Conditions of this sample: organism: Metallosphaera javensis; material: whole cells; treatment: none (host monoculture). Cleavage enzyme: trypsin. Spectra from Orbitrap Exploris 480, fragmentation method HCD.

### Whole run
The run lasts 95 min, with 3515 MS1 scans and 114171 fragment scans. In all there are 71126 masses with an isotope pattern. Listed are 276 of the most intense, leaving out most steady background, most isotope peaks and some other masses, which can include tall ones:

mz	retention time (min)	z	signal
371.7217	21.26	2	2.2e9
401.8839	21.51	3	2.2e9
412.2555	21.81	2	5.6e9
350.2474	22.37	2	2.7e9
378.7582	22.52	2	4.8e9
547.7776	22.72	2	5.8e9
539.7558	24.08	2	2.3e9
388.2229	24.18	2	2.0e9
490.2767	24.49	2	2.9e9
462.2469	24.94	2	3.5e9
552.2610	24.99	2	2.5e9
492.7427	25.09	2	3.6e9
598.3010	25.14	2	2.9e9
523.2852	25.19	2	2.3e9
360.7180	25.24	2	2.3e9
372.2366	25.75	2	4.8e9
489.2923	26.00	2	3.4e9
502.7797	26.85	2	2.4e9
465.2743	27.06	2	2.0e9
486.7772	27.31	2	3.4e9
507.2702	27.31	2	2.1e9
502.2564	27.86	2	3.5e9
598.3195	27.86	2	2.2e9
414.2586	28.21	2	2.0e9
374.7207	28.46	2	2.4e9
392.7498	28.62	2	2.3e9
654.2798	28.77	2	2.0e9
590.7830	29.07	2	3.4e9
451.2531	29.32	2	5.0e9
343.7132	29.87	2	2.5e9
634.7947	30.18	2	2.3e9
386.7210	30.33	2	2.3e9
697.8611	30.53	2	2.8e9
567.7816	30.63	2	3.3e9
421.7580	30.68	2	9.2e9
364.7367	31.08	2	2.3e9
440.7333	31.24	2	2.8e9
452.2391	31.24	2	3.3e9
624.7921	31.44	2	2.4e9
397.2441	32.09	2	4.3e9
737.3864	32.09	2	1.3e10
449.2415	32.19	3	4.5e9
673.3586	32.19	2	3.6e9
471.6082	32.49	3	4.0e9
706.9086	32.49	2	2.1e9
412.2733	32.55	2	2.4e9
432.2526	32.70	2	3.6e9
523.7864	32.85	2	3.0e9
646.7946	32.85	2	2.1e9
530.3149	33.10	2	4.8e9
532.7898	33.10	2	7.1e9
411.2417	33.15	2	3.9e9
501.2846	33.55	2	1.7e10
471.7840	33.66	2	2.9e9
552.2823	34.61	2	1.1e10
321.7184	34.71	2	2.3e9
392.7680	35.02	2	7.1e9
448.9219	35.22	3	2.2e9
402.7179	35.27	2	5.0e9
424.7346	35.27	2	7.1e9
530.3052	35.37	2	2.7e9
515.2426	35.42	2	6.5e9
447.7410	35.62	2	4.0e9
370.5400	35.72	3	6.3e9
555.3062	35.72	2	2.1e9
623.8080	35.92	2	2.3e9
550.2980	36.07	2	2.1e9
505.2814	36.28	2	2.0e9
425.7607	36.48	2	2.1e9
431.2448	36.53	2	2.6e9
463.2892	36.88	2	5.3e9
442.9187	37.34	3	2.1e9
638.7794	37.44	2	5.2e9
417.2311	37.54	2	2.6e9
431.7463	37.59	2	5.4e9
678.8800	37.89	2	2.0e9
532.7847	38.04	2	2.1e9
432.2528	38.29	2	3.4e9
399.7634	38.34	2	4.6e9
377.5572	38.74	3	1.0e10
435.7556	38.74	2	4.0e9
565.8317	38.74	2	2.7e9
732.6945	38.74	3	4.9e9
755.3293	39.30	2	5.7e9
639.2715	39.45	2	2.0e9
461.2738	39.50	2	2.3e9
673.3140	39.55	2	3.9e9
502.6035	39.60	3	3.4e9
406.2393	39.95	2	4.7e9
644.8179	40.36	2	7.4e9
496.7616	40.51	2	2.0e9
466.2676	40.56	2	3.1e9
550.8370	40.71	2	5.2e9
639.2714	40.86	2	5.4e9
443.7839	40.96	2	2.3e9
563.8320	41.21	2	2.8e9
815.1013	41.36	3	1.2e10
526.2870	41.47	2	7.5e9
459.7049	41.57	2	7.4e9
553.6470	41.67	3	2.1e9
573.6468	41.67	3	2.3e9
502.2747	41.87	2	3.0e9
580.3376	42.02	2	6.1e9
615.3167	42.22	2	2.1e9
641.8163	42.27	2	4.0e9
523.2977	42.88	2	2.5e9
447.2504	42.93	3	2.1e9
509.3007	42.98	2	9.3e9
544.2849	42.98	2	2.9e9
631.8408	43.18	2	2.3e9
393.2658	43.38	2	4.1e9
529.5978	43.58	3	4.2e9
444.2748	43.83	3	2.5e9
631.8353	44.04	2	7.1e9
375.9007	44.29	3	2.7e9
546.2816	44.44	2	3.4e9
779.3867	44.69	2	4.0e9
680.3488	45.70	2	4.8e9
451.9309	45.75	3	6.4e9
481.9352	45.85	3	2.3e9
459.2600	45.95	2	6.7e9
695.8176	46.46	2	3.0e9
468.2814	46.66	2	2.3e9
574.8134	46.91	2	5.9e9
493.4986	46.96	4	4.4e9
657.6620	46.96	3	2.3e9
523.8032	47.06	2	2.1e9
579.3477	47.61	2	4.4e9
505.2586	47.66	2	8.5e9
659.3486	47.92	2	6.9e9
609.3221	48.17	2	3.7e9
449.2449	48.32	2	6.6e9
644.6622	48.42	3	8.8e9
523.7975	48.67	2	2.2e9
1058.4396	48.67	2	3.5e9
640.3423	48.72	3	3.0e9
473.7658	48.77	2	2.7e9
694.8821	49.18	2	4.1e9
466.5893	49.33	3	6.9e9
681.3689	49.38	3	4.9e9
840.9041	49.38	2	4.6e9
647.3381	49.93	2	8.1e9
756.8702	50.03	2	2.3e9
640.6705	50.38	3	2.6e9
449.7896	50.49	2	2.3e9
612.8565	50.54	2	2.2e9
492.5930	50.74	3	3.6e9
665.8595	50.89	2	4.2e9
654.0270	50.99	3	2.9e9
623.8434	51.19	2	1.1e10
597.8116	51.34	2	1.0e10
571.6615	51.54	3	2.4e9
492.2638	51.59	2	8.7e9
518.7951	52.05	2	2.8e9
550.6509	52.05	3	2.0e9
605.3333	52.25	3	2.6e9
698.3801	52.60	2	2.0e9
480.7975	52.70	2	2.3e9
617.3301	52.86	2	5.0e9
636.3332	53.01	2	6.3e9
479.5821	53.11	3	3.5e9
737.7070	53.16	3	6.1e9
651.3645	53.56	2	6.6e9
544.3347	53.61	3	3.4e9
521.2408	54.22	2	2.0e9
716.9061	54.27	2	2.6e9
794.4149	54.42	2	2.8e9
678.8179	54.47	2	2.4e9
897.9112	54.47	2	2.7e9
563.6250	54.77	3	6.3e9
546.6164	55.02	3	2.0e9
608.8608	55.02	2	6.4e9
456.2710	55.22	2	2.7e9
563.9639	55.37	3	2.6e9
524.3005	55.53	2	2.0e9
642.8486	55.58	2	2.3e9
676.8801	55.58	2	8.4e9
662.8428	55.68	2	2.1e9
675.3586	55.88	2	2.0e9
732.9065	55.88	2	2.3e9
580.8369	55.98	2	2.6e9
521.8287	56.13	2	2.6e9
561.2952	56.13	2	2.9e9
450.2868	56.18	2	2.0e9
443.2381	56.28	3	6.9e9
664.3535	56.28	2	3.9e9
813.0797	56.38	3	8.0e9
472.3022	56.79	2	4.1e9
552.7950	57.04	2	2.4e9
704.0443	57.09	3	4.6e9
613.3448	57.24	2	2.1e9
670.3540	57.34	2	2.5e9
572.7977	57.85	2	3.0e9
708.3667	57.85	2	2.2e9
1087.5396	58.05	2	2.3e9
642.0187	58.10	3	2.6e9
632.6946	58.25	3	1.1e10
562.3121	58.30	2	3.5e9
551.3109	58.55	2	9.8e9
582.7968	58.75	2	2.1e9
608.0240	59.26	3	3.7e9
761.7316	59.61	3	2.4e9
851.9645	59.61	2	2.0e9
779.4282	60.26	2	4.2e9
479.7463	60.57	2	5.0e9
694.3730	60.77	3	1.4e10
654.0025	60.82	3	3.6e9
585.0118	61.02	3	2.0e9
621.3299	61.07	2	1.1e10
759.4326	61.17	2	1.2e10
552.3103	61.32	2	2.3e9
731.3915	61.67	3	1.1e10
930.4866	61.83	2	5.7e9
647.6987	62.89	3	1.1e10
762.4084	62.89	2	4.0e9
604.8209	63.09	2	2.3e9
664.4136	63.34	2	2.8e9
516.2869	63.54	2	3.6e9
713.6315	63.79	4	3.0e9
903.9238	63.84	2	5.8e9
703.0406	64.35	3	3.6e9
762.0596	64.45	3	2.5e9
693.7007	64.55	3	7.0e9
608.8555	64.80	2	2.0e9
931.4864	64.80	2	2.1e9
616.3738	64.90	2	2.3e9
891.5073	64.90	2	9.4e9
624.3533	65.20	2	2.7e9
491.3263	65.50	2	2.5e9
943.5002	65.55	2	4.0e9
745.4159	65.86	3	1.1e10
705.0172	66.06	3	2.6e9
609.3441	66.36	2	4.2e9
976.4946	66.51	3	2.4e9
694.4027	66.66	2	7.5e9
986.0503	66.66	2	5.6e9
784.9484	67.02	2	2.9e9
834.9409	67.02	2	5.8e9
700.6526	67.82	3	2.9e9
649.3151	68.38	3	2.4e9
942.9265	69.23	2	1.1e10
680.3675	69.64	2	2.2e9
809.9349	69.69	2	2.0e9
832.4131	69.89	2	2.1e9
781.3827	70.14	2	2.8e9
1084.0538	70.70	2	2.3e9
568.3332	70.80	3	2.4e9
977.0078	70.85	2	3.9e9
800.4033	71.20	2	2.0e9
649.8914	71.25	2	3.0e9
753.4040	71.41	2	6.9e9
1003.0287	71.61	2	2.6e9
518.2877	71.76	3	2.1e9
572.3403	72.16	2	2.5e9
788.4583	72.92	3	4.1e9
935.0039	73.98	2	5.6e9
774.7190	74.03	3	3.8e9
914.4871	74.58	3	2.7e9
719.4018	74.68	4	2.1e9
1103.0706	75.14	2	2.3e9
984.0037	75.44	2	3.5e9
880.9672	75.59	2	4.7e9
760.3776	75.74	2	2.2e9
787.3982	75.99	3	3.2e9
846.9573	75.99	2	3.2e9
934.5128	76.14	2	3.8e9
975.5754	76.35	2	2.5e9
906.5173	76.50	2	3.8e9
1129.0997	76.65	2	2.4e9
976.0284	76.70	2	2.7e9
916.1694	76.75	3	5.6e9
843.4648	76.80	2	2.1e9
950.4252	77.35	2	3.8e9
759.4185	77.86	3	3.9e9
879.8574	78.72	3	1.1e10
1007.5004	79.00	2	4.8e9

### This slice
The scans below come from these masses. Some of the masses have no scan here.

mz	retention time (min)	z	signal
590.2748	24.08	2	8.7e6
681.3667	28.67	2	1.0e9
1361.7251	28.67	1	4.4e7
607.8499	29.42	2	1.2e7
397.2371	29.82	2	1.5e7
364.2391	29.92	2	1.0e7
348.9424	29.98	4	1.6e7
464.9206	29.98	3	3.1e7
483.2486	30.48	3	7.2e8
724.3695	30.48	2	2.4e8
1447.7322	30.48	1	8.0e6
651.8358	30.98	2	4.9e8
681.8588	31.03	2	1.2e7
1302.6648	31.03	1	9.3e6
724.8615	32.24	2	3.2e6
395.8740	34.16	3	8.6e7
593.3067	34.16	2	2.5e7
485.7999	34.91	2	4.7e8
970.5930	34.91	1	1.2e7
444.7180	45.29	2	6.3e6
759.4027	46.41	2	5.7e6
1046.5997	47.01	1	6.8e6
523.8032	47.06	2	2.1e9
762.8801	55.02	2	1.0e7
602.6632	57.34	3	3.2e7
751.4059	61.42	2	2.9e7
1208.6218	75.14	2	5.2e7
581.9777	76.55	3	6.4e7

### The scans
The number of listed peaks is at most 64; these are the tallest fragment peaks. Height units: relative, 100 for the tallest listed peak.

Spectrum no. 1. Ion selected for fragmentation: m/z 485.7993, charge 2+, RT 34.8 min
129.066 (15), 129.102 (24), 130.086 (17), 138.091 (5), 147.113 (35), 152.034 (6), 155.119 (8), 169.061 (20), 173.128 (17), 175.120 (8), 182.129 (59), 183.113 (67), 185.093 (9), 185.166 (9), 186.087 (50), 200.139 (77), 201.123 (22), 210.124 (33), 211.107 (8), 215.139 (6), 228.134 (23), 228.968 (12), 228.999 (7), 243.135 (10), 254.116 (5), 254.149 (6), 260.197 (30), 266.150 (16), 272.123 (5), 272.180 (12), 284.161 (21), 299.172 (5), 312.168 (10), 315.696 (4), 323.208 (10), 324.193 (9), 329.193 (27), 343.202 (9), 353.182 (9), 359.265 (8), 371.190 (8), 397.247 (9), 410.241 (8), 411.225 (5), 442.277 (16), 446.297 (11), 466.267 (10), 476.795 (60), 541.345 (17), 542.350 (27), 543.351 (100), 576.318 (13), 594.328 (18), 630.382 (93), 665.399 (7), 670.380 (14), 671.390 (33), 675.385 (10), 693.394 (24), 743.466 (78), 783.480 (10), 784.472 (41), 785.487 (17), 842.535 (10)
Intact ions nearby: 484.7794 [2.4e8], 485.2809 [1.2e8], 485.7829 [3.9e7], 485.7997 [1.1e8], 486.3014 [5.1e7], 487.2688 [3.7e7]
Peptide: QVISPSVLK 99%
Labelled peaks:
ion	m/z
y1	147.113
y2	260.197
y3	359.265
y4	446.297
y5	543.351
y5++	272.180
y6	630.382
y6++	315.696
y7	743.466
y8	842.535
b2	228.134
y1-H2O	129.102
y1-NH3	130.086
y4-NH3++	215.139
b2-H2O	210.124
b2-NH3	211.107
b3-H2O	323.208
b3-NH3	324.193
b4-H2O	410.241
b4-NH3	411.225
b6-H2O	594.328
b7-H2O	693.394
a2	200.139
precursor-H2O++	476.795
IS-CO internal	173.128
IS-H2O internal	183.113
SP internal	185.093
IS internal	201.123
PSV-H2O internal	266.150
SPS internal	272.123
PSV internal	284.161
SPSV internal	371.190
VISP internal	397.247

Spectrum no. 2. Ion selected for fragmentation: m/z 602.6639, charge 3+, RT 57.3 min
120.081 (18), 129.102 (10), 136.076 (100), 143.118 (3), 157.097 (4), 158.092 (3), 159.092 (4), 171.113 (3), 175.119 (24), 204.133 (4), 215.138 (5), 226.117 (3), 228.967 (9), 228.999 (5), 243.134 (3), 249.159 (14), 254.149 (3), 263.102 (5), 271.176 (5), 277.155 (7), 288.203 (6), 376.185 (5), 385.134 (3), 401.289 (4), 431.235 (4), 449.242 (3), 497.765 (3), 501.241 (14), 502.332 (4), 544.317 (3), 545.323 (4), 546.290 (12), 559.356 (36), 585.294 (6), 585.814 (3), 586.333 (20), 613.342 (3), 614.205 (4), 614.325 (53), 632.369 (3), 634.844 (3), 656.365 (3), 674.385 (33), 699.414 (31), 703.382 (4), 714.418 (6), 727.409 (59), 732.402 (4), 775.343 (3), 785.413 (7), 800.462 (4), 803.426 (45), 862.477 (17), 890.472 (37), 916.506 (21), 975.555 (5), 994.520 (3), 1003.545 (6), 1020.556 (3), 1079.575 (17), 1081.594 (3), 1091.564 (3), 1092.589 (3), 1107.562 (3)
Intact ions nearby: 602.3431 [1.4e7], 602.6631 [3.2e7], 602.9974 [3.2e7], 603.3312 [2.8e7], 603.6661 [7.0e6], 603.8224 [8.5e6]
Peptide: RGTEGLIYLEDGTLLR 99%
Labelled peaks:
ion	m/z
y1	175.119
y2	288.203
y3	401.289
y4	502.332
y5	559.356
y6	674.385
y7	803.426
y8	916.506
y9	1079.575
b3++	158.092
b5	501.241
b6	614.325
b7	727.409
b8	890.472
y2-NH3	271.176
y7-H2O	785.413
a6	586.333
a7	699.414
a8	862.477
GL-CO internal	143.118
GL internal	171.113
TL internal	215.138
LE internal	243.134
IY-CO internal	249.159
IY internal	277.155
imm(Y)	136.076

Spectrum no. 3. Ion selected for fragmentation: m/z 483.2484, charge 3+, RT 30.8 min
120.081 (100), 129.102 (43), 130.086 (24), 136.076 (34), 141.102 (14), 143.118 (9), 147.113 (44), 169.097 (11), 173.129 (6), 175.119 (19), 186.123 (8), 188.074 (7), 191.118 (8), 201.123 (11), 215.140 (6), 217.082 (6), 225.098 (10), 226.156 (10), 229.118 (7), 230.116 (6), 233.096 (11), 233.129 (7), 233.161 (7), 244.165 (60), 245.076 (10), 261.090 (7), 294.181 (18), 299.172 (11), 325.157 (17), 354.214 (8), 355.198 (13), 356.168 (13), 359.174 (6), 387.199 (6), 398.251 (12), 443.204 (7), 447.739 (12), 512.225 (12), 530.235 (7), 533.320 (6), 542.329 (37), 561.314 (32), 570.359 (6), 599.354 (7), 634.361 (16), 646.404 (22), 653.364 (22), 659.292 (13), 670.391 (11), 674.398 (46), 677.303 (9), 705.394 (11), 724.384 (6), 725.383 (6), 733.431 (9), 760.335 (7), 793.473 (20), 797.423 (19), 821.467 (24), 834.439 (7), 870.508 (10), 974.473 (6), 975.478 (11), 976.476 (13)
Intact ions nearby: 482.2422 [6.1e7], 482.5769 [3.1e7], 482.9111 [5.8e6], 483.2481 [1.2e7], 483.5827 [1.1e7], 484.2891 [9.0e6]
Peptide: AFHSSFTQGLQPK 99%
Labelled peaks:
ion	m/z
y1	147.113
y2	244.165
y5	542.329
y6	670.391
b3	356.168
b4	443.204
b5	530.235
b6	677.303
y1-H2O	129.102
y1-NH3	130.086
y2-H2O	226.156
y3-H2O	354.214
y3-NH3	355.198
y6-NH3	653.364
b5-H2O	512.225
b6-H2O	659.292
b7-H2O	760.335
a2	191.118
QGL internal	299.172
imm(F)	120.081

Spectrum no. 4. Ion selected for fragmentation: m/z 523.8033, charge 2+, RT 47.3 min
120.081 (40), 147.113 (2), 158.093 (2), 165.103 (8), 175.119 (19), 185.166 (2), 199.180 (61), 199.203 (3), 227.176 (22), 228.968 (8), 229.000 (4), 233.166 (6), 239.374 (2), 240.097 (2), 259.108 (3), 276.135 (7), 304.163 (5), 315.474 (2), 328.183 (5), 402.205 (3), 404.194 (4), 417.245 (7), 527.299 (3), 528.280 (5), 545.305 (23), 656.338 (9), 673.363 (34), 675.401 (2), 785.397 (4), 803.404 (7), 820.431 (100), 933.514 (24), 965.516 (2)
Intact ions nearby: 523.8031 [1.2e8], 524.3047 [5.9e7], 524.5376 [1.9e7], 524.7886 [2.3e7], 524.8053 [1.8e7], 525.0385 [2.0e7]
Peptide: LIFQQLER 99%
Labelled peaks:
ion	m/z
y1	175.119
y2	304.163
y3	417.245
y4	545.305
y5	673.363
y6	820.431
y7	933.514
b2	227.176
y1-NH3	158.093
y4-H2O	527.299
y4-NH3	528.280
y5-NH3	656.338
y5-H2O++	328.183
y6-NH3	803.404
y6-NH3++	402.205
a2	199.180
FQ internal	276.135
FQQ internal	404.194
imm(F)	120.081

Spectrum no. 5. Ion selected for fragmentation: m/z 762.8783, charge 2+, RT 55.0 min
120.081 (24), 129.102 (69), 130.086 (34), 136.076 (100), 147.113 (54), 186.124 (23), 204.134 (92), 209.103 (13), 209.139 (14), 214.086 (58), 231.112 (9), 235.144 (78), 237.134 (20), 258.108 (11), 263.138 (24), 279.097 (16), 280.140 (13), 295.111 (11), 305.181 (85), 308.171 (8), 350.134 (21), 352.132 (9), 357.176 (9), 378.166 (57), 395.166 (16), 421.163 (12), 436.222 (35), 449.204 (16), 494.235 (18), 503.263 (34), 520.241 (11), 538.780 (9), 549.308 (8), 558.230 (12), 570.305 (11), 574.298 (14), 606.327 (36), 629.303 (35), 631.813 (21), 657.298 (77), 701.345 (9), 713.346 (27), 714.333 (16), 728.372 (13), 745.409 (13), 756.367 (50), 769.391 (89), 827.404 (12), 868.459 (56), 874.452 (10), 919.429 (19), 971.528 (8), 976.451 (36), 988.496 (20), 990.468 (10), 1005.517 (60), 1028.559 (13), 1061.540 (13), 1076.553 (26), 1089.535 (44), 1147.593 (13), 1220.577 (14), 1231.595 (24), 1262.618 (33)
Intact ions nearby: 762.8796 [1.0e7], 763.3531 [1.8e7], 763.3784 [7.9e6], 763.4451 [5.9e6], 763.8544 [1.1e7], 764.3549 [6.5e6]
Peptide: VYDAAHVYGLMTGK 99%
Labelled peaks:
ion	m/z
y1	147.113
y2	204.134
y3	305.181
y4	436.222
y5	549.308
y6	606.327
y7	769.391
y8	868.459
y9	1005.517
y9++	503.263
y10	1076.553
y10++	538.780
y11	1147.593
y11++	574.298
y12	1262.618
y12++	631.813
y13++	713.346
b2	263.138
b3	378.166
b4	449.204
b5	520.241
b6	657.298
b7	756.367
b8	919.429
b9	976.451
b10	1089.535
b11	1220.577
y1-H2O	129.102
y1-NH3	130.086
y2-H2O	186.124
y9-NH3	988.496
a2	235.144
a6	629.303
a7	728.372
a10	1061.540
AH internal	209.103
HV-CO internal	209.139
HV internal	237.134
DAA internal	258.108
YD internal	279.097
AAH internal	280.140
AHV internal	308.171
YDA internal	350.134
DAAH internal	395.166
imm(Y)	136.076

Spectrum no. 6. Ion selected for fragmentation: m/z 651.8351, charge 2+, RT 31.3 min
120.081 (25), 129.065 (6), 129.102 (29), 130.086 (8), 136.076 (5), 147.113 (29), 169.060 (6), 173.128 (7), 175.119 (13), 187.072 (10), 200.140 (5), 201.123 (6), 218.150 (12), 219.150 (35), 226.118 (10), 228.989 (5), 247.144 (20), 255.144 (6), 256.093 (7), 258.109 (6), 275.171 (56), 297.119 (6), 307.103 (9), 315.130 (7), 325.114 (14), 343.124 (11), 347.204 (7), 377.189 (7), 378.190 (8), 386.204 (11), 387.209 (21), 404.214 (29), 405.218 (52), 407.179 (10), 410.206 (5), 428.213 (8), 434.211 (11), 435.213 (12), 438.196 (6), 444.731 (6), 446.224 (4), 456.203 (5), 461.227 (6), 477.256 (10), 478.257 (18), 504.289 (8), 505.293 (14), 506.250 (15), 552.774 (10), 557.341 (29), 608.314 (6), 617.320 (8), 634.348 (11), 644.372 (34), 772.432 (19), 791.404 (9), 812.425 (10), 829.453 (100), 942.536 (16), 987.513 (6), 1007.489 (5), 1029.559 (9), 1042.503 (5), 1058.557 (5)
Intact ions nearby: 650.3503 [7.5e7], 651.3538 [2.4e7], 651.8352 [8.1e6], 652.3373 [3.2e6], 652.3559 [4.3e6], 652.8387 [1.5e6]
Peptide: EGSSLGQSPLATR 99%
Labelled peaks:
ion	m/z
y1	175.119
y3	347.204
y5	557.341
y6	644.372
y7	772.432
y8	829.453
y9	942.536
b2	187.072
y8-NH3	812.425
b2-H2O	169.060
b3-H2O	256.093
b4-H2O	343.124
SLGQ internal	386.204

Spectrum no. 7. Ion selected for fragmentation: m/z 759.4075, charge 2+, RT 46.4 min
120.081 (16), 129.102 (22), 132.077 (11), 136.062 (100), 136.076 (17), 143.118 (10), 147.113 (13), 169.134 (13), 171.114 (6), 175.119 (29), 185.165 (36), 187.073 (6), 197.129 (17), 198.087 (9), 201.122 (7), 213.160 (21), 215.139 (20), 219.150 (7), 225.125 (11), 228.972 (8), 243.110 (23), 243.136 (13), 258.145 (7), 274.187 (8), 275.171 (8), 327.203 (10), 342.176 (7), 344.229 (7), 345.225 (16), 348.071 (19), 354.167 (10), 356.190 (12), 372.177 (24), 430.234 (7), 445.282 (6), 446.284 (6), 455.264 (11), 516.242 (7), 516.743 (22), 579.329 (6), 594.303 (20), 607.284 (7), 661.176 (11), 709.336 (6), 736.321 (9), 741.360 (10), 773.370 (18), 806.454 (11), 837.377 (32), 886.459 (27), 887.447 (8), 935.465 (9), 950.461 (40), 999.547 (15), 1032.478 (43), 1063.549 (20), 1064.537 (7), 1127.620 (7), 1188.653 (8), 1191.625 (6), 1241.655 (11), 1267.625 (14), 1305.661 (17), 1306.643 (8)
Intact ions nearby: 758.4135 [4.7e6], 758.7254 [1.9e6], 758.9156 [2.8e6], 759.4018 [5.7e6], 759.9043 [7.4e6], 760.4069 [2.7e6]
Peptide: IVNQLLTEM(+15.99)DGIR 90%
Labelled peaks:
ion	m/z
y1	175.119
y3	345.225
y5	607.284
y6	736.321
y7	837.377
y8	950.461
y9	1063.549
y11	1305.661
b2	213.160
b3	327.203
b4	455.264
y8-CH4SO	886.459
y9-CH4SO	999.547
y11-CH4SO	1241.655
a2	185.165
VNQ internal	342.176
NQL internal	356.190

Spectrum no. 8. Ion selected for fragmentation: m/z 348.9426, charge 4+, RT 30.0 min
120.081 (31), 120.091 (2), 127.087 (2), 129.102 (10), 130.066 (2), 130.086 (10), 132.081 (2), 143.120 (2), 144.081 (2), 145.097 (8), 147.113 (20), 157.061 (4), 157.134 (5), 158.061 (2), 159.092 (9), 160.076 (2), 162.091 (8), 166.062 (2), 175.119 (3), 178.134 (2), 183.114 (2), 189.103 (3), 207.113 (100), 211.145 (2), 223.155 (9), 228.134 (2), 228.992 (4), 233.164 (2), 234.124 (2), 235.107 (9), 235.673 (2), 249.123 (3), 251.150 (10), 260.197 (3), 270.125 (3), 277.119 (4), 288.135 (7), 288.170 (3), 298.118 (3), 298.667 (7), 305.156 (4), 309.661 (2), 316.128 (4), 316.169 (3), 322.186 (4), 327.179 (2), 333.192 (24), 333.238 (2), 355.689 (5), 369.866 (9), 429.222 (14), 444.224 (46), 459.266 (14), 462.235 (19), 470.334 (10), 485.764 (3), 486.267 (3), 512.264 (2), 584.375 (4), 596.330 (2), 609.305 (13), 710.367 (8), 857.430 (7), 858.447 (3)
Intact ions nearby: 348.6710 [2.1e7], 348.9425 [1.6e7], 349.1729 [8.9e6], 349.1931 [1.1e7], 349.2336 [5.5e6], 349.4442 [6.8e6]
Peptide: TALHIFGGHGLNR 99%
Labelled peaks:
ion	m/z
y1	175.119
y4	459.266
y5	596.330
y5++	298.667
y6++	327.179
y7	710.367
y7++	355.689
y8	857.430
y8++	429.222
y9++	485.764
y10+++	369.866
b6-H2O++	333.192
a2	145.097
ALH internal	322.186
imm(F)	120.081
y9++ M+1	486.267

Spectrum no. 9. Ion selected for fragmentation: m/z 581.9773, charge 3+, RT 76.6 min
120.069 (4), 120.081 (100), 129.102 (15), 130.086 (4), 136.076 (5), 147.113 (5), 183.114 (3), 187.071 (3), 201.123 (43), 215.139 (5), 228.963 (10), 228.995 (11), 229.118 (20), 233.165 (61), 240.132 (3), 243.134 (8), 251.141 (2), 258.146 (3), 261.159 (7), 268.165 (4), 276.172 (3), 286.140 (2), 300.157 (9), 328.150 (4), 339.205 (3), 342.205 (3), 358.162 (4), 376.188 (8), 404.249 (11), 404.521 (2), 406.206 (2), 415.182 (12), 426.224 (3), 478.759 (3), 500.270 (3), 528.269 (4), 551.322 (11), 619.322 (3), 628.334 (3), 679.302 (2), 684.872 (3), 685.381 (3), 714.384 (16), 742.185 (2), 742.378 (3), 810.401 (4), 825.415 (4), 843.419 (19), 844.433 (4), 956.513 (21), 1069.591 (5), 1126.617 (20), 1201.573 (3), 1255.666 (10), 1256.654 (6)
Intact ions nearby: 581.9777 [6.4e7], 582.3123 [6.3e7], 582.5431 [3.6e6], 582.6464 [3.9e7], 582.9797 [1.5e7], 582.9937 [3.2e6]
Peptide: FIDLEGLLEYFKEK 99%
Labelled peaks:
ion	m/z
y1	147.113
y3	404.249
y4	551.322
y5	714.384
y6	843.419
y7	956.513
y7++	478.759
y8	1069.591
y9	1126.617
y10	1255.666
y10++	628.334
y11++	684.872
y12++	742.378
b2	261.159
b3	376.188
y1-H2O	129.102
y1-NH3	130.086
y2-H2O	258.146
y6-H2O	825.415
y10-H2O++	619.322
a2	233.165
EG internal	187.071
ID-CO internal	201.123
LE-CO internal	215.139
ID internal	229.118
LE internal	243.134
FK internal	276.172
LEG internal	300.157
IDL internal	342.205
DLE internal	358.162
DLEG internal	415.182
imm(F)	120.081
imm(Y)	136.076

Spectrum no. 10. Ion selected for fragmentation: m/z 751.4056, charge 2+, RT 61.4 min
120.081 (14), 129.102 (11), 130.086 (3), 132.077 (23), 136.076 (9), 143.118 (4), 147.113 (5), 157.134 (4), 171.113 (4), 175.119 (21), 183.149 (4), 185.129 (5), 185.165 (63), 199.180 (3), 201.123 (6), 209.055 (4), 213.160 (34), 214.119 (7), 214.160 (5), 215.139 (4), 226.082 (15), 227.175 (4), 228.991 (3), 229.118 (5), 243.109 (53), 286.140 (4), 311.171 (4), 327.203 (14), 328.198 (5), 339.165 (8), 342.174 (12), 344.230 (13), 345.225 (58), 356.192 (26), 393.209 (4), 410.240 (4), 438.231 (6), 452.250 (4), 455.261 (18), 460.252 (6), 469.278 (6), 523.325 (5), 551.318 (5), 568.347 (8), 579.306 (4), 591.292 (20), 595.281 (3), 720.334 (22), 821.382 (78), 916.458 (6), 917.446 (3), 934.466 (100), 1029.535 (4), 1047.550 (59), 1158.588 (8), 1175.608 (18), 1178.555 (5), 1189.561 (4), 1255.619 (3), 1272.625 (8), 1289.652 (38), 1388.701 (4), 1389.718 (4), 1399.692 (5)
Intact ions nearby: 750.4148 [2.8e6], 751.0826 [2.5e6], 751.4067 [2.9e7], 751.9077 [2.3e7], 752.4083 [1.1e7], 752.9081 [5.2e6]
Compared with scan 7, the neutral mass is about 16.00 Da lighter. The peaks in common include scan 7's b2, b3, b4, y1 and y3. Shifted by that mass: scan 7's y5 to 591.292, y6 to 720.334, y7 to 821.382, y8 to 934.466, y9 to 1047.550.
Peptide: IVNQLLTEMDGIR 99%
Labelled peaks:
ion	m/z
y1	175.119
y3	345.225
y4	460.252
y5	591.292
y6	720.334
y7	821.382
y8	934.466
y9	1047.550
y10	1175.608
y11	1289.652
b2	213.160
b3	327.203
b4	455.261
b5	568.347
y3-NH3	328.198
y8-H2O	916.458
y8-NH3	917.446
y9-H2O	1029.535
y10-NH3	1158.588
y10-H2O++	579.306
y11-NH3	1272.625
b4-NH3	438.231
b5-NH3	551.318
a2	185.165
GI-CO internal	143.118
GI internal	171.113
LL-CO internal	199.180
VN internal	214.119
LT internal	215.139
LL internal	227.175
NQ internal	243.109
DGI internal	286.140
VNQ internal	342.174
NQL internal	356.192
NQLL internal	469.278

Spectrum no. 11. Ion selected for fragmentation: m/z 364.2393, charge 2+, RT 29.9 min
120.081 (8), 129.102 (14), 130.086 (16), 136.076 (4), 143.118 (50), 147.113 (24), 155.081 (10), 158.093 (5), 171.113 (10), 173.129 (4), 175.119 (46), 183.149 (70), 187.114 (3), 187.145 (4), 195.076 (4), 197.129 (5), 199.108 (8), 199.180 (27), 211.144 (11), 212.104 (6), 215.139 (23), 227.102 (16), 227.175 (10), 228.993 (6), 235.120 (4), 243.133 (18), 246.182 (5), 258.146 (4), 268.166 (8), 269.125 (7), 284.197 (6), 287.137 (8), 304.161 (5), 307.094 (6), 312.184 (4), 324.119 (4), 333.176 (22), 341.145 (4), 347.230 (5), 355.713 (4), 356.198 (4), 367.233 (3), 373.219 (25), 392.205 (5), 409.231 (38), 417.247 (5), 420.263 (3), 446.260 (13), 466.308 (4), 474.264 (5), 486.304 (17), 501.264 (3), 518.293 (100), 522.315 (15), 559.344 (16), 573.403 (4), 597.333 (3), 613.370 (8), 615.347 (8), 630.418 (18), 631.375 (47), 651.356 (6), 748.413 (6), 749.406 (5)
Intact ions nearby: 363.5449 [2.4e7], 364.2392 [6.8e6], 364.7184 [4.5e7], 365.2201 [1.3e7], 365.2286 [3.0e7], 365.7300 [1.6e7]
Peptide: GPLLLSK 75%
Labelled peaks:
ion	m/z
y1	147.113
y3	347.230
y5	573.403
b2	155.081
b3	268.166
y1-H2O	129.102
y1-NH3	130.086

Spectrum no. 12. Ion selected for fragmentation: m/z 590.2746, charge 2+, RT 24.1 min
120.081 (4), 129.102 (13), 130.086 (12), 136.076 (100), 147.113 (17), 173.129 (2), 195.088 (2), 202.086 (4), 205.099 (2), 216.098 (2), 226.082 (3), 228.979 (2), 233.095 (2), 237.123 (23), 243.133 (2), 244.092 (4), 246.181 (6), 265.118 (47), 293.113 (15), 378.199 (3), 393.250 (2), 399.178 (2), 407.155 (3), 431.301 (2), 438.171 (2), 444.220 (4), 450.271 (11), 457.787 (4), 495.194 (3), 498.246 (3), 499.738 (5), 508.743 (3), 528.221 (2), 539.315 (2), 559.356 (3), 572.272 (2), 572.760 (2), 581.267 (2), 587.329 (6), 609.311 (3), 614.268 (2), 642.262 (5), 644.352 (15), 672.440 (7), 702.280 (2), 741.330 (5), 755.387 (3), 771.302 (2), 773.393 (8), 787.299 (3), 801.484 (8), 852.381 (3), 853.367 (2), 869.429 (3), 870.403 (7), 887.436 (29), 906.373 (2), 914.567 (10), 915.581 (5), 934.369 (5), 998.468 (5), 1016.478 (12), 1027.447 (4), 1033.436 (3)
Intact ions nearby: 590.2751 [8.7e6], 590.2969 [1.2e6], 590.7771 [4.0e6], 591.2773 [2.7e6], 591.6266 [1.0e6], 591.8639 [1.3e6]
Peptide: YENEGHGFVK 99%
Labelled peaks:
ion	m/z
y1	147.113
y2	246.181
y3	393.250
y4	450.271
y5	587.329
y6	644.352
y7	773.393
y8	887.436
y8++	444.220
y9	1016.478
y9++	508.743
b2	293.113
b3	407.155
b7	787.299
b8	934.369
b9	1033.436
y1-H2O	129.102
y1-NH3	130.086
y7-H2O	755.387
y7-H2O++	378.199
y8-H2O	869.429
y8-NH3	870.403
y9-H2O	998.468
y9-H2O++	499.738
a2	265.118
a8	906.373
precursor-H2O++	581.267
GH internal	195.088
GF internal	205.099
EN-CO internal	216.098
EN-H2O internal	226.082
EN internal	244.092
GHGF internal	399.178
NEGH internal	438.171
imm(F)	120.081
imm(Y)	136.076

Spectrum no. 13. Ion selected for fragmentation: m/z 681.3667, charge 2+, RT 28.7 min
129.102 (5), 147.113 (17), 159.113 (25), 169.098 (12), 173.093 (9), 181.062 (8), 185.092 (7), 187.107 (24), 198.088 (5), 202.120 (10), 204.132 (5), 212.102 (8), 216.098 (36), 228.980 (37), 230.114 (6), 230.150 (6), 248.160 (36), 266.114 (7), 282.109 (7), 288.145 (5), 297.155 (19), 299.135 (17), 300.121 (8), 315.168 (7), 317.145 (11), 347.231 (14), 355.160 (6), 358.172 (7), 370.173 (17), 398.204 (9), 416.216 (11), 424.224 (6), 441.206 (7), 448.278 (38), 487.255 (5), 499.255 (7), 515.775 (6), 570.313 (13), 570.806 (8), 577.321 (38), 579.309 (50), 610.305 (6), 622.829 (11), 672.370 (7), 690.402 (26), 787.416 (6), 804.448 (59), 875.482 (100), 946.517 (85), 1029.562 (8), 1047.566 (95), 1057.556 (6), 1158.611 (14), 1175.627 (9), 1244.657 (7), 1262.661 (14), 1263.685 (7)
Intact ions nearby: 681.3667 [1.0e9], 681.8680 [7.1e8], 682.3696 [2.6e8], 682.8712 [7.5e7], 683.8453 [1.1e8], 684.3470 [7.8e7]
Peptide: VSQTAANIETVTK 99%
Labelled peaks:
ion	m/z
y1	147.113
y2	248.160
y3	347.231
y4	448.278
y5	577.321
y6	690.402
y7	804.448
y8	875.482
y9	946.517
y10	1047.566
y11	1175.627
y12	1262.661
b2	187.107
b3	315.168
b4	416.216
b5	487.255
y1-H2O	129.102
y2-H2O	230.150
y7-NH3	787.416
y10-H2O	1029.562
y10-NH3++	515.775
y11-NH3	1158.611
y11-H2O++	579.309
y12-H2O	1244.657
y12-H2O++	622.829
b2-H2O	169.098
b3-H2O	297.155
b4-H2O	398.204
a2	159.113
precursor-H2O++	672.370
TA internal	173.093
SQ-H2O internal	198.088
QT-CO internal	202.120
QT-H2O internal	212.102
SQ internal	216.098
QT internal	230.114
SQT-H2O internal	299.135
SQT internal	317.145
TAAN internal	358.172

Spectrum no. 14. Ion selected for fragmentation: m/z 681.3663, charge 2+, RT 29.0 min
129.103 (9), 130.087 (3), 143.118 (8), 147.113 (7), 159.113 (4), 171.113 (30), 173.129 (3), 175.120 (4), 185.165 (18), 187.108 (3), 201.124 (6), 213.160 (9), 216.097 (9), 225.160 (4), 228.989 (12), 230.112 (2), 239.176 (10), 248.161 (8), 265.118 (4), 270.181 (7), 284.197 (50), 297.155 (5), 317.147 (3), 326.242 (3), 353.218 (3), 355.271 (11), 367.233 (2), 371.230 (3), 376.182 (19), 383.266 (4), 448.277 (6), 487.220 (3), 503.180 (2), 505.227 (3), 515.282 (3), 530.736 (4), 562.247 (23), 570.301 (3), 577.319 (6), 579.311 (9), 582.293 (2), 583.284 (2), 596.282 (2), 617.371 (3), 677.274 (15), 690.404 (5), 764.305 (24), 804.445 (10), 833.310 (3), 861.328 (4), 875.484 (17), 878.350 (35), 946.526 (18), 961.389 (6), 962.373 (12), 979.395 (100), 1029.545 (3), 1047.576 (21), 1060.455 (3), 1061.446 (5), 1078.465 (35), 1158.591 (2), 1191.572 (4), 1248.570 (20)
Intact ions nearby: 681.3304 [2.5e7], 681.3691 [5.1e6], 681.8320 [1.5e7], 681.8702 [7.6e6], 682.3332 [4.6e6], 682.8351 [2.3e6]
Same precursor as scan 13 and at about the same time. Recurring here: that scan's y2, y4, y5, y6, y7, y8, y9 and y10.
Peptide: VSQTAANIETVTK 99%
Labelled peaks:
ion	m/z
y1	147.113
y2	248.161
y4	448.277
y5	577.319
y6	690.404
y7	804.445
y8	875.484
y9	946.526
y10	1047.576
b2	187.108
y1-H2O	129.103
y1-NH3	130.087
y10-H2O++	515.282
y11-NH3	1158.591
y11-H2O++	579.311
b3-H2O	297.155
a2	159.113
Probable second peptide in the scan: LGLVTNSDGEGGDK, 2+, precursor 681.33. Ions: b2 171.113, b3 284.197, y4 376.182, b4 383.266, y5 505.227, y6 562.247, y7 677.274, y8 764.305, y9 878.350, y10 979.395, y11 1078.465, y13 1248.570

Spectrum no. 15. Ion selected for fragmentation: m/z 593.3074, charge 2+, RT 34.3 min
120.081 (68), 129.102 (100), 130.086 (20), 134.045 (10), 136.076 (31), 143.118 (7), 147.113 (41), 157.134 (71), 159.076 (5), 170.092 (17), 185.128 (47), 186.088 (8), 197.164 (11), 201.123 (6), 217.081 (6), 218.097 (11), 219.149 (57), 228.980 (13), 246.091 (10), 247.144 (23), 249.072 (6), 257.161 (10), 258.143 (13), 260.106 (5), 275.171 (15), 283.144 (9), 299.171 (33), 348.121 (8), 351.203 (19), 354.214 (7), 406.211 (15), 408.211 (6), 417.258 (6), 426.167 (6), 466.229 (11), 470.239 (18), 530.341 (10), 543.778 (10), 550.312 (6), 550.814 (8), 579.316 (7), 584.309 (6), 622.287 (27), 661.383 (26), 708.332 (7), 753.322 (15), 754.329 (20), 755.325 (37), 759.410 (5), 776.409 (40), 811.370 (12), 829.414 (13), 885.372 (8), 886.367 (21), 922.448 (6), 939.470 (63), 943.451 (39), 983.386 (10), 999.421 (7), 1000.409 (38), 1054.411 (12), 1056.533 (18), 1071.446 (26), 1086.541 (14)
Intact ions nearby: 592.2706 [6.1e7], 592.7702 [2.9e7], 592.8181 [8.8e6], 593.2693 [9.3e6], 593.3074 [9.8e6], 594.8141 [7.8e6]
Peptide: VFYDMINRK 99%
Labelled peaks:
ion	m/z
y1	147.113
y3	417.258
y4	530.341
y5	661.383
y6	776.409
y7	939.470
y7++	470.239
y8	1086.541
y8++	543.778
b2	247.144
y1-H2O	129.102
y1-NH3	130.086
y4-NH3++	257.161
y7-NH3	922.448
a2	219.149
precursor-H2O++	584.309
FYD internal	426.167
imm(F)	120.081
imm(Y)	136.076

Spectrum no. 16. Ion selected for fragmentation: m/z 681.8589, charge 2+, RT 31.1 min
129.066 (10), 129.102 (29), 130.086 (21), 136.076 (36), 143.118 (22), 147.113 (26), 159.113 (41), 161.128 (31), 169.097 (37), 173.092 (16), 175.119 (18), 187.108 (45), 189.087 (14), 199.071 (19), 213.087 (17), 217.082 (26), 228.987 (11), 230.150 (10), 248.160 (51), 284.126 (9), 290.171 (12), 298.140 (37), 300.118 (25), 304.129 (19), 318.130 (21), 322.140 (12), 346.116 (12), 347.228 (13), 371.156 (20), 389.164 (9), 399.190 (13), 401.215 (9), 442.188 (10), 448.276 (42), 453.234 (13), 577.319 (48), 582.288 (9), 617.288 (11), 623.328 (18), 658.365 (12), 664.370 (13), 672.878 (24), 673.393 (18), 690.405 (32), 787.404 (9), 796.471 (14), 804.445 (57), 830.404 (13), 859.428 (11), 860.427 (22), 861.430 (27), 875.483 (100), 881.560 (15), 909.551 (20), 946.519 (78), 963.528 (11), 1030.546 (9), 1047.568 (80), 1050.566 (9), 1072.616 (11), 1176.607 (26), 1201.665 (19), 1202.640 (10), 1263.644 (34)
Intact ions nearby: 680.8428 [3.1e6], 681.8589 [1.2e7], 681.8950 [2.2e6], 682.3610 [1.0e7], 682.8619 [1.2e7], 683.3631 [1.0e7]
Against scan 13, the neutral mass is about 0.98 Da heavier. Shared peaks include that scan's y3, y4, y5, y6, y7, y8, y9 and y10. Shifted by that mass: that scan's y11 to 1176.607, y12 to 1263.644.
Peptide: VSQ(+0.98)TAANIETVTK 99%
Labelled peaks:
ion	m/z
y1	147.113
y2	248.160
y3	347.228
y4	448.276
y5	577.319
y6	690.405
y7	804.445
y8	875.483
y9	946.519
y10	1047.568
y11	1176.607
y12	1263.644
b2	187.108
y1-H2O	129.102
y1-NH3	130.086
y2-H2O	230.150
y10-NH3	1030.546
b2-H2O	169.097
b3-H2O	298.140
b4-H2O	399.190
a2	159.113
TA internal	173.092
SQ(+0.98)-CO internal	189.087
SQ(+0.98)-H2O internal	199.071
SQ(+0.98) internal	217.082
SQ(+0.98)T-H2O internal	300.118
SQ(+0.98)T internal	318.130
SQ(+0.98)TA internal	389.164

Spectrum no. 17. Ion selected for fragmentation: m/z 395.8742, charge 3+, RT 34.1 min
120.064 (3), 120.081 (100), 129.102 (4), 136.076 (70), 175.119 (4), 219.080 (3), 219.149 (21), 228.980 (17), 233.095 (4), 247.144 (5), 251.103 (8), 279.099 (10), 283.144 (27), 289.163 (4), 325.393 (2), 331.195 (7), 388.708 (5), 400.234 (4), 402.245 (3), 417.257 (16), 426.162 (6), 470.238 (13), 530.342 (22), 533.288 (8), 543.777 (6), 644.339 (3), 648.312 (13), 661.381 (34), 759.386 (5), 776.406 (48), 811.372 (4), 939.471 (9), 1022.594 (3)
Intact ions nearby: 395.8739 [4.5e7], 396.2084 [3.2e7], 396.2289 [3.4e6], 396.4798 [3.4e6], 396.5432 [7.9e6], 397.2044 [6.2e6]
Same neutral mass as scan 15, at another charge and at about the same time. Shared peaks include that scan's b2, y3, y4, y5, y6, y7, y7++ and y8++.
Peptide: VFYDMINRK 99%
Labelled peaks:
ion	m/z
y3	417.257
y4	530.342
y5	661.381
y5++	331.195
y6	776.406
y6++	388.708
y7	939.471
y7++	470.238
y8++	543.777
b2	247.144
y1-H2O	129.102
y3-NH3	400.234
y6-NH3	759.386
a2	219.149
YD-CO internal	251.103
YD internal	279.099
imm(F)	120.081
imm(Y)	136.076

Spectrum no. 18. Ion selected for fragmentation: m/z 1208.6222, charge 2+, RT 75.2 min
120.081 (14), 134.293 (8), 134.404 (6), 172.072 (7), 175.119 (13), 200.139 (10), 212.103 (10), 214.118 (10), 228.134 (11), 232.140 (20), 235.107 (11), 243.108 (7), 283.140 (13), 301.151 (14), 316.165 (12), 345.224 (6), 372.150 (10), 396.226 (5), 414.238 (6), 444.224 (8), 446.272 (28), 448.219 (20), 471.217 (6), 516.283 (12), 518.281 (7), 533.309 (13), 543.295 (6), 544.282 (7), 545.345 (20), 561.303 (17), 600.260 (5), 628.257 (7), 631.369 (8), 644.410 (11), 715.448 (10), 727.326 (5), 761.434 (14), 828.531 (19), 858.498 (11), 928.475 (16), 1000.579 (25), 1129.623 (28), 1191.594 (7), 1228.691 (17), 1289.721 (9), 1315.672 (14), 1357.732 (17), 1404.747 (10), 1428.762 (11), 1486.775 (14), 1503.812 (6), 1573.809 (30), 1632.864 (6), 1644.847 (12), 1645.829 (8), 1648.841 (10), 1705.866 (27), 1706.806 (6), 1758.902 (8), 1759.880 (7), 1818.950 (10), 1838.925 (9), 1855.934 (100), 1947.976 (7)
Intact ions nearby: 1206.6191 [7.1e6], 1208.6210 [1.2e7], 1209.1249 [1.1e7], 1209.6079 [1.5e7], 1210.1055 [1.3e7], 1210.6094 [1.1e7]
Peptide: FSVNLPNASEEVEGDLAVVTIGR 99%
Labelled peaks:
ion	m/z
y1	175.119
y2	232.140
y3	345.224
y4	446.272
y5	545.345
y6	644.410
y7	715.448
y8	828.531
y10	1000.579
y11	1129.623
y12	1228.691
y13	1357.732
y14	1486.775
y15	1573.809
y16	1644.847
y17	1758.902
y18	1855.934
y18++	928.475
b2	235.107
b4	448.219
b5	561.303
y18-NH3	1838.925
b3-H2O	316.165
b5-H2O	543.295
b5-NH3	544.282
a5	533.309
NL-CO internal	200.139
PN internal	212.103
VN internal	214.118
NL internal	228.134
PNA internal	283.140
SVN internal	301.151
LPNA internal	396.226
SVNL internal	414.238
PNASEE internal	628.257
imm(F)	120.081

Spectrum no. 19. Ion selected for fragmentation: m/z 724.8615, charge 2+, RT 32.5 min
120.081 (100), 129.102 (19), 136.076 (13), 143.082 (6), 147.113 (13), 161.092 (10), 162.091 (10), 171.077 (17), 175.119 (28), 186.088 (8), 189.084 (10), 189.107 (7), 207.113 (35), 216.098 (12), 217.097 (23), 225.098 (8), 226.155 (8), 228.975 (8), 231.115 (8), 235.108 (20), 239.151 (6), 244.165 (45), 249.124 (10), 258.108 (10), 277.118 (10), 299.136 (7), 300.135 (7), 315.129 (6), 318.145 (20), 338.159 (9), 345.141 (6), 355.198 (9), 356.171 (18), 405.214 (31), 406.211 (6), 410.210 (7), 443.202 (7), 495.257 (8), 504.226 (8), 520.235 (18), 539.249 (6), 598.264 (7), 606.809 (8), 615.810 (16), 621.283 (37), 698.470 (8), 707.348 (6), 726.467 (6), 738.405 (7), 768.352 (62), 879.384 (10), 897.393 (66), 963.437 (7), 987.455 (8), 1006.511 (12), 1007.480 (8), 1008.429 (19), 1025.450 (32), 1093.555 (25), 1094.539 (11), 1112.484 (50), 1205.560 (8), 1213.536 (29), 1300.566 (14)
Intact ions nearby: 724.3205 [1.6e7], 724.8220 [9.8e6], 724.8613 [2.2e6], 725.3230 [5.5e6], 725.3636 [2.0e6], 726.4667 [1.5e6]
Relative to scan 3, this peptide measures about 0.99 Da heavier. Recurring here: that scan's b3, b4, y1 and y2.
Peptide: AFHSSFTQGLQ(+0.98)PK 80%; or AFHSSFTQ(+0.98)GLQPK 15%
The site of the modification is ambiguous.
Labelled peaks, taking the likeliest candidate:
ion	m/z
y1	147.113
y2	244.165
y9	1006.511
y10	1093.555
y11++	615.810
b3	356.171
b4	443.202
b9	963.437
b11	1205.560
y1-H2O	129.102
y2-H2O	226.155
y3-H2O	355.198
y9-NH3++	495.257
y11-H2O++	606.809
b3-H2O	338.159
imm(F)	120.081

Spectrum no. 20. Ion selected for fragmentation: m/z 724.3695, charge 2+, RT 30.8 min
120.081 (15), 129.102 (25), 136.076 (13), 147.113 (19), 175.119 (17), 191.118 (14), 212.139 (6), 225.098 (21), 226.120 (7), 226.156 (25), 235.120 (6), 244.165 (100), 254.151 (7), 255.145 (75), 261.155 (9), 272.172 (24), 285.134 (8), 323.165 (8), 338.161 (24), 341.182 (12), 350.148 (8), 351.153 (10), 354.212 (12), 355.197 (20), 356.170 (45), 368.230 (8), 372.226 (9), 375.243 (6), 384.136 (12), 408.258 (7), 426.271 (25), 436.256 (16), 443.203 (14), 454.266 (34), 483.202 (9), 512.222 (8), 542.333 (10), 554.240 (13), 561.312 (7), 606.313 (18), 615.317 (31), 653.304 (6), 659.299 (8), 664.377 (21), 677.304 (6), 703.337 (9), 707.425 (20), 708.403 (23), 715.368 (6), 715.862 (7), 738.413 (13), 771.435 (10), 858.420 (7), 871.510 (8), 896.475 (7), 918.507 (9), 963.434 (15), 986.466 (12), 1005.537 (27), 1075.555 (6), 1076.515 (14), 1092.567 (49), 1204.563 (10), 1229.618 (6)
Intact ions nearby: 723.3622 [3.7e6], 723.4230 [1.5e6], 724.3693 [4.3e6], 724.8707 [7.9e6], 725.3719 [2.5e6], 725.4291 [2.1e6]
The same neutral mass as scan 3, at another charge and at about the same time. Shared peaks include scan 3's b3, b4, b6, y1, y2 and y5.
Peptide: AFHSSFTQGLQPK 99%
Labelled peaks:
ion	m/z
y1	147.113
y2	244.165
y3	372.226
y5	542.333
y7	771.435
y8	918.507
y9	1005.537
y10	1092.567
y11	1229.618
y11++	615.317
b3	356.170
b4	443.203
b6	677.304
b9	963.434
b10	1076.515
b11	1204.563
y1-H2O	129.102
y2-H2O	226.156
y3-H2O	354.212
y3-NH3	355.197
y11-H2O++	606.313
b3-H2O	338.161
b5-H2O	512.222
b6-H2O	659.299
a2	191.118
precursor-H2O++	715.368
precursor-NH3++	715.862
HS internal	225.098
QP internal	226.120
FH internal	285.134
imm(F)	120.081

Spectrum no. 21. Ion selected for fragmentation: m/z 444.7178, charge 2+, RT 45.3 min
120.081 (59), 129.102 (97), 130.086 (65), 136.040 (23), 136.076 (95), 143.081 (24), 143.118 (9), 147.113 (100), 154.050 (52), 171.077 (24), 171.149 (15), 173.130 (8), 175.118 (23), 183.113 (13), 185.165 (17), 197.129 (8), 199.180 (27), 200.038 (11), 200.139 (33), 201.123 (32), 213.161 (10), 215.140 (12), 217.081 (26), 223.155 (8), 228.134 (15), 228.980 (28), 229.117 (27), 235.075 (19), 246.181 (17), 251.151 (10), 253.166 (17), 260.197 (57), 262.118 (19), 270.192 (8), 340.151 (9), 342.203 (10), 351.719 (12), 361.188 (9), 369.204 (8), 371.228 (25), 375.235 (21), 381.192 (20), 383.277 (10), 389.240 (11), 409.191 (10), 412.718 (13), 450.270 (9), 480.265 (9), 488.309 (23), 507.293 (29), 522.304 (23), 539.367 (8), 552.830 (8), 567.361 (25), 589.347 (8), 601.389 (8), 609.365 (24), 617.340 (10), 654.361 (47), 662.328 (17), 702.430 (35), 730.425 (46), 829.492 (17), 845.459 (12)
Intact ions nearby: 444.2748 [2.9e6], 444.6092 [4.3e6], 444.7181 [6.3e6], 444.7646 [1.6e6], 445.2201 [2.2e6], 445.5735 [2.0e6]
Peptide: SM(+15.99)FGGFVK 90%
Labelled peaks:
ion	m/z
y1	147.113
y2	246.181
y4	450.270
y5	507.293
y6	654.361
b2	235.075
y1-H2O	129.102
y1-NH3	130.086
b2-CH4SO	171.077
precursor-CH4SO++	412.718
FGG internal	262.118
GGFV internal	361.188
imm(F)	120.081
Probable second peptide in the scan: ILRPSYLVELK, 3+, precursor 444.27. Ions: y2 260.197, b3 383.277, y3 389.240, y4 488.309, b5 567.361, y5 601.389, b6 730.425

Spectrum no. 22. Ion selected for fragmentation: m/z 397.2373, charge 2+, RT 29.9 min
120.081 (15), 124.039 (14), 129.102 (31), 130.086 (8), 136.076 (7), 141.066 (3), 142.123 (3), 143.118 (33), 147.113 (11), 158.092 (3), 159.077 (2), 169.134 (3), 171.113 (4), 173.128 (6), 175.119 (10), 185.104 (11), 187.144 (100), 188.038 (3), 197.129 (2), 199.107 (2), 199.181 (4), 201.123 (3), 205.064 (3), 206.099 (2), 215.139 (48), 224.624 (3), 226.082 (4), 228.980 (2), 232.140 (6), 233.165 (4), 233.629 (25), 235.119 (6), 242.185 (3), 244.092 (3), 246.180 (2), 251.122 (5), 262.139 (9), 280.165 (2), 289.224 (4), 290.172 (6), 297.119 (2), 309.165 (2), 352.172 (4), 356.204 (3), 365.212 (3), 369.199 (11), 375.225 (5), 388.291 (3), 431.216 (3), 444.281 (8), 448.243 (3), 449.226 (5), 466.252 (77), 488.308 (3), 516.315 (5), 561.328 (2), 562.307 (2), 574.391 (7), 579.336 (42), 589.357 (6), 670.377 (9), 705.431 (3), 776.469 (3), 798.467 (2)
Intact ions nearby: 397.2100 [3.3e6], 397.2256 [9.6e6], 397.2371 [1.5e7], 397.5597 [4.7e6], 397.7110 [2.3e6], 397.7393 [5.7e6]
Peptide: TLLPHGR 99%
Labelled peaks:
ion	m/z
y1	175.119
y2	232.140
y3	369.199
y4	466.252
y4++	233.629
y5	579.336
y5++	290.172
b2	215.139
y1-NH3	158.092
y3-NH3	352.172
y4-H2O	448.243
y4-NH3	449.226
y5-NH3	562.307
b2-H2O	197.129
a2	187.144
PH internal	235.119

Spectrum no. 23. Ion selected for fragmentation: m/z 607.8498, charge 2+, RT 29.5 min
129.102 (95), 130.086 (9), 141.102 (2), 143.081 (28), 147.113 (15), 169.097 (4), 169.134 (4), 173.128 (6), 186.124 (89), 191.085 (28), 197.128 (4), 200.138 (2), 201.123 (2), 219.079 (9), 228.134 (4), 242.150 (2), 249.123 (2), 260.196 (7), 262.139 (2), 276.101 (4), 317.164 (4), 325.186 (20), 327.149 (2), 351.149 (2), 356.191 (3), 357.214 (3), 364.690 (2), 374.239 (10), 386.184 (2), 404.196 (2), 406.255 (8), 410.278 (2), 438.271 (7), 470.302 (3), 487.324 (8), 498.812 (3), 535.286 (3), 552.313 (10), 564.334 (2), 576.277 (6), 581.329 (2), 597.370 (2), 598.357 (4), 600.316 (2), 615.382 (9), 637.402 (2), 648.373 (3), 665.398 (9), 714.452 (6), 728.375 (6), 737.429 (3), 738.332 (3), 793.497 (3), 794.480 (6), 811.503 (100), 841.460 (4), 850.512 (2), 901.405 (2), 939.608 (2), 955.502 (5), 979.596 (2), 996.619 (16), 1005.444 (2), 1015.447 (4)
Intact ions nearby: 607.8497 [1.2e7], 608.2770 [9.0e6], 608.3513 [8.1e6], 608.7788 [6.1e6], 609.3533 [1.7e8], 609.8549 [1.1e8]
Peptide: SMGKPVQINLK 99%
Labelled peaks:
ion	m/z
y1	147.113
y2	260.196
y3	374.239
y4	487.324
y5	615.382
y6	714.452
y7	811.503
y7++	406.255
y8++	470.302
y9	996.619
y9++	498.812
y10++	564.334
b2	219.079
b3	276.101
b4	404.196
b6	600.316
b7	728.375
b7++	364.690
b8	841.460
b9	955.502
y1-H2O	129.102
y1-NH3	130.086
y3-NH3	357.214
y5-NH3	598.357
y7-NH3	794.480
y9-NH3	979.596
b4-H2O	386.184
a2	191.085
PV-CO internal	169.134
GK internal	186.124
PV internal	197.128
VQ-CO internal	200.138
VQ internal	228.134
QI internal	242.150
MGK internal	317.164
PVQ internal	325.186
QIN internal	356.191
PVQI internal	438.271
PVQIN internal	552.313
PVQINL internal	665.398

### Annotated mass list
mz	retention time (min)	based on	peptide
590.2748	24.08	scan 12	YENEGHGFVK
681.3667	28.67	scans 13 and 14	VSQTAANIETVTK
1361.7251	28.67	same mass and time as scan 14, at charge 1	VSQTAANIETVTK
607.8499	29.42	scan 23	SMGKPVQINLK
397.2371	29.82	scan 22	TLLPHGR
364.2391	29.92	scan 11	GPLLLSK (uncertain)
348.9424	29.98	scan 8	TALHIFGGHGLNR
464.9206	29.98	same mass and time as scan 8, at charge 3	TALHIFGGHGLNR
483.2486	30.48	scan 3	AFHSSFTQGLQPK
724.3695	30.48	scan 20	AFHSSFTQGLQPK
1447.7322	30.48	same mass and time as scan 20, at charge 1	AFHSSFTQGLQPK
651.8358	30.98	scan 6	EGSSLGQSPLATR
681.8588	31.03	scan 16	VSQ(+0.98)TAANIETVTK
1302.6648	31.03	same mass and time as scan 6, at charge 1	EGSSLGQSPLATR
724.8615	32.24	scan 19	AFHSSFTQGLQ(+0.98)PK (site uncertain)
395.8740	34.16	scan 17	VFYDMINRK
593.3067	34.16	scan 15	VFYDMINRK
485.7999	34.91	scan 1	QVISPSVLK
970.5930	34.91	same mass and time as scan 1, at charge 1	QVISPSVLK
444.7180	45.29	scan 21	SM(+15.99)FGGFVK
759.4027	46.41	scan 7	IVNQLLTEM(+15.99)DGIR
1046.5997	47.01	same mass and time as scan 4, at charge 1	LIFQQLER
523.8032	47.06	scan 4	LIFQQLER
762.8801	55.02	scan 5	VYDAAHVYGLMTGK
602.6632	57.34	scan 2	RGTEGLIYLEDGTLLR
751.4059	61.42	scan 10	IVNQLLTEMDGIR
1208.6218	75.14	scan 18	FSVNLPNASEEVEGDLAVVTIGR
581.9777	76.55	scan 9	FIDLEGLLEYFKEK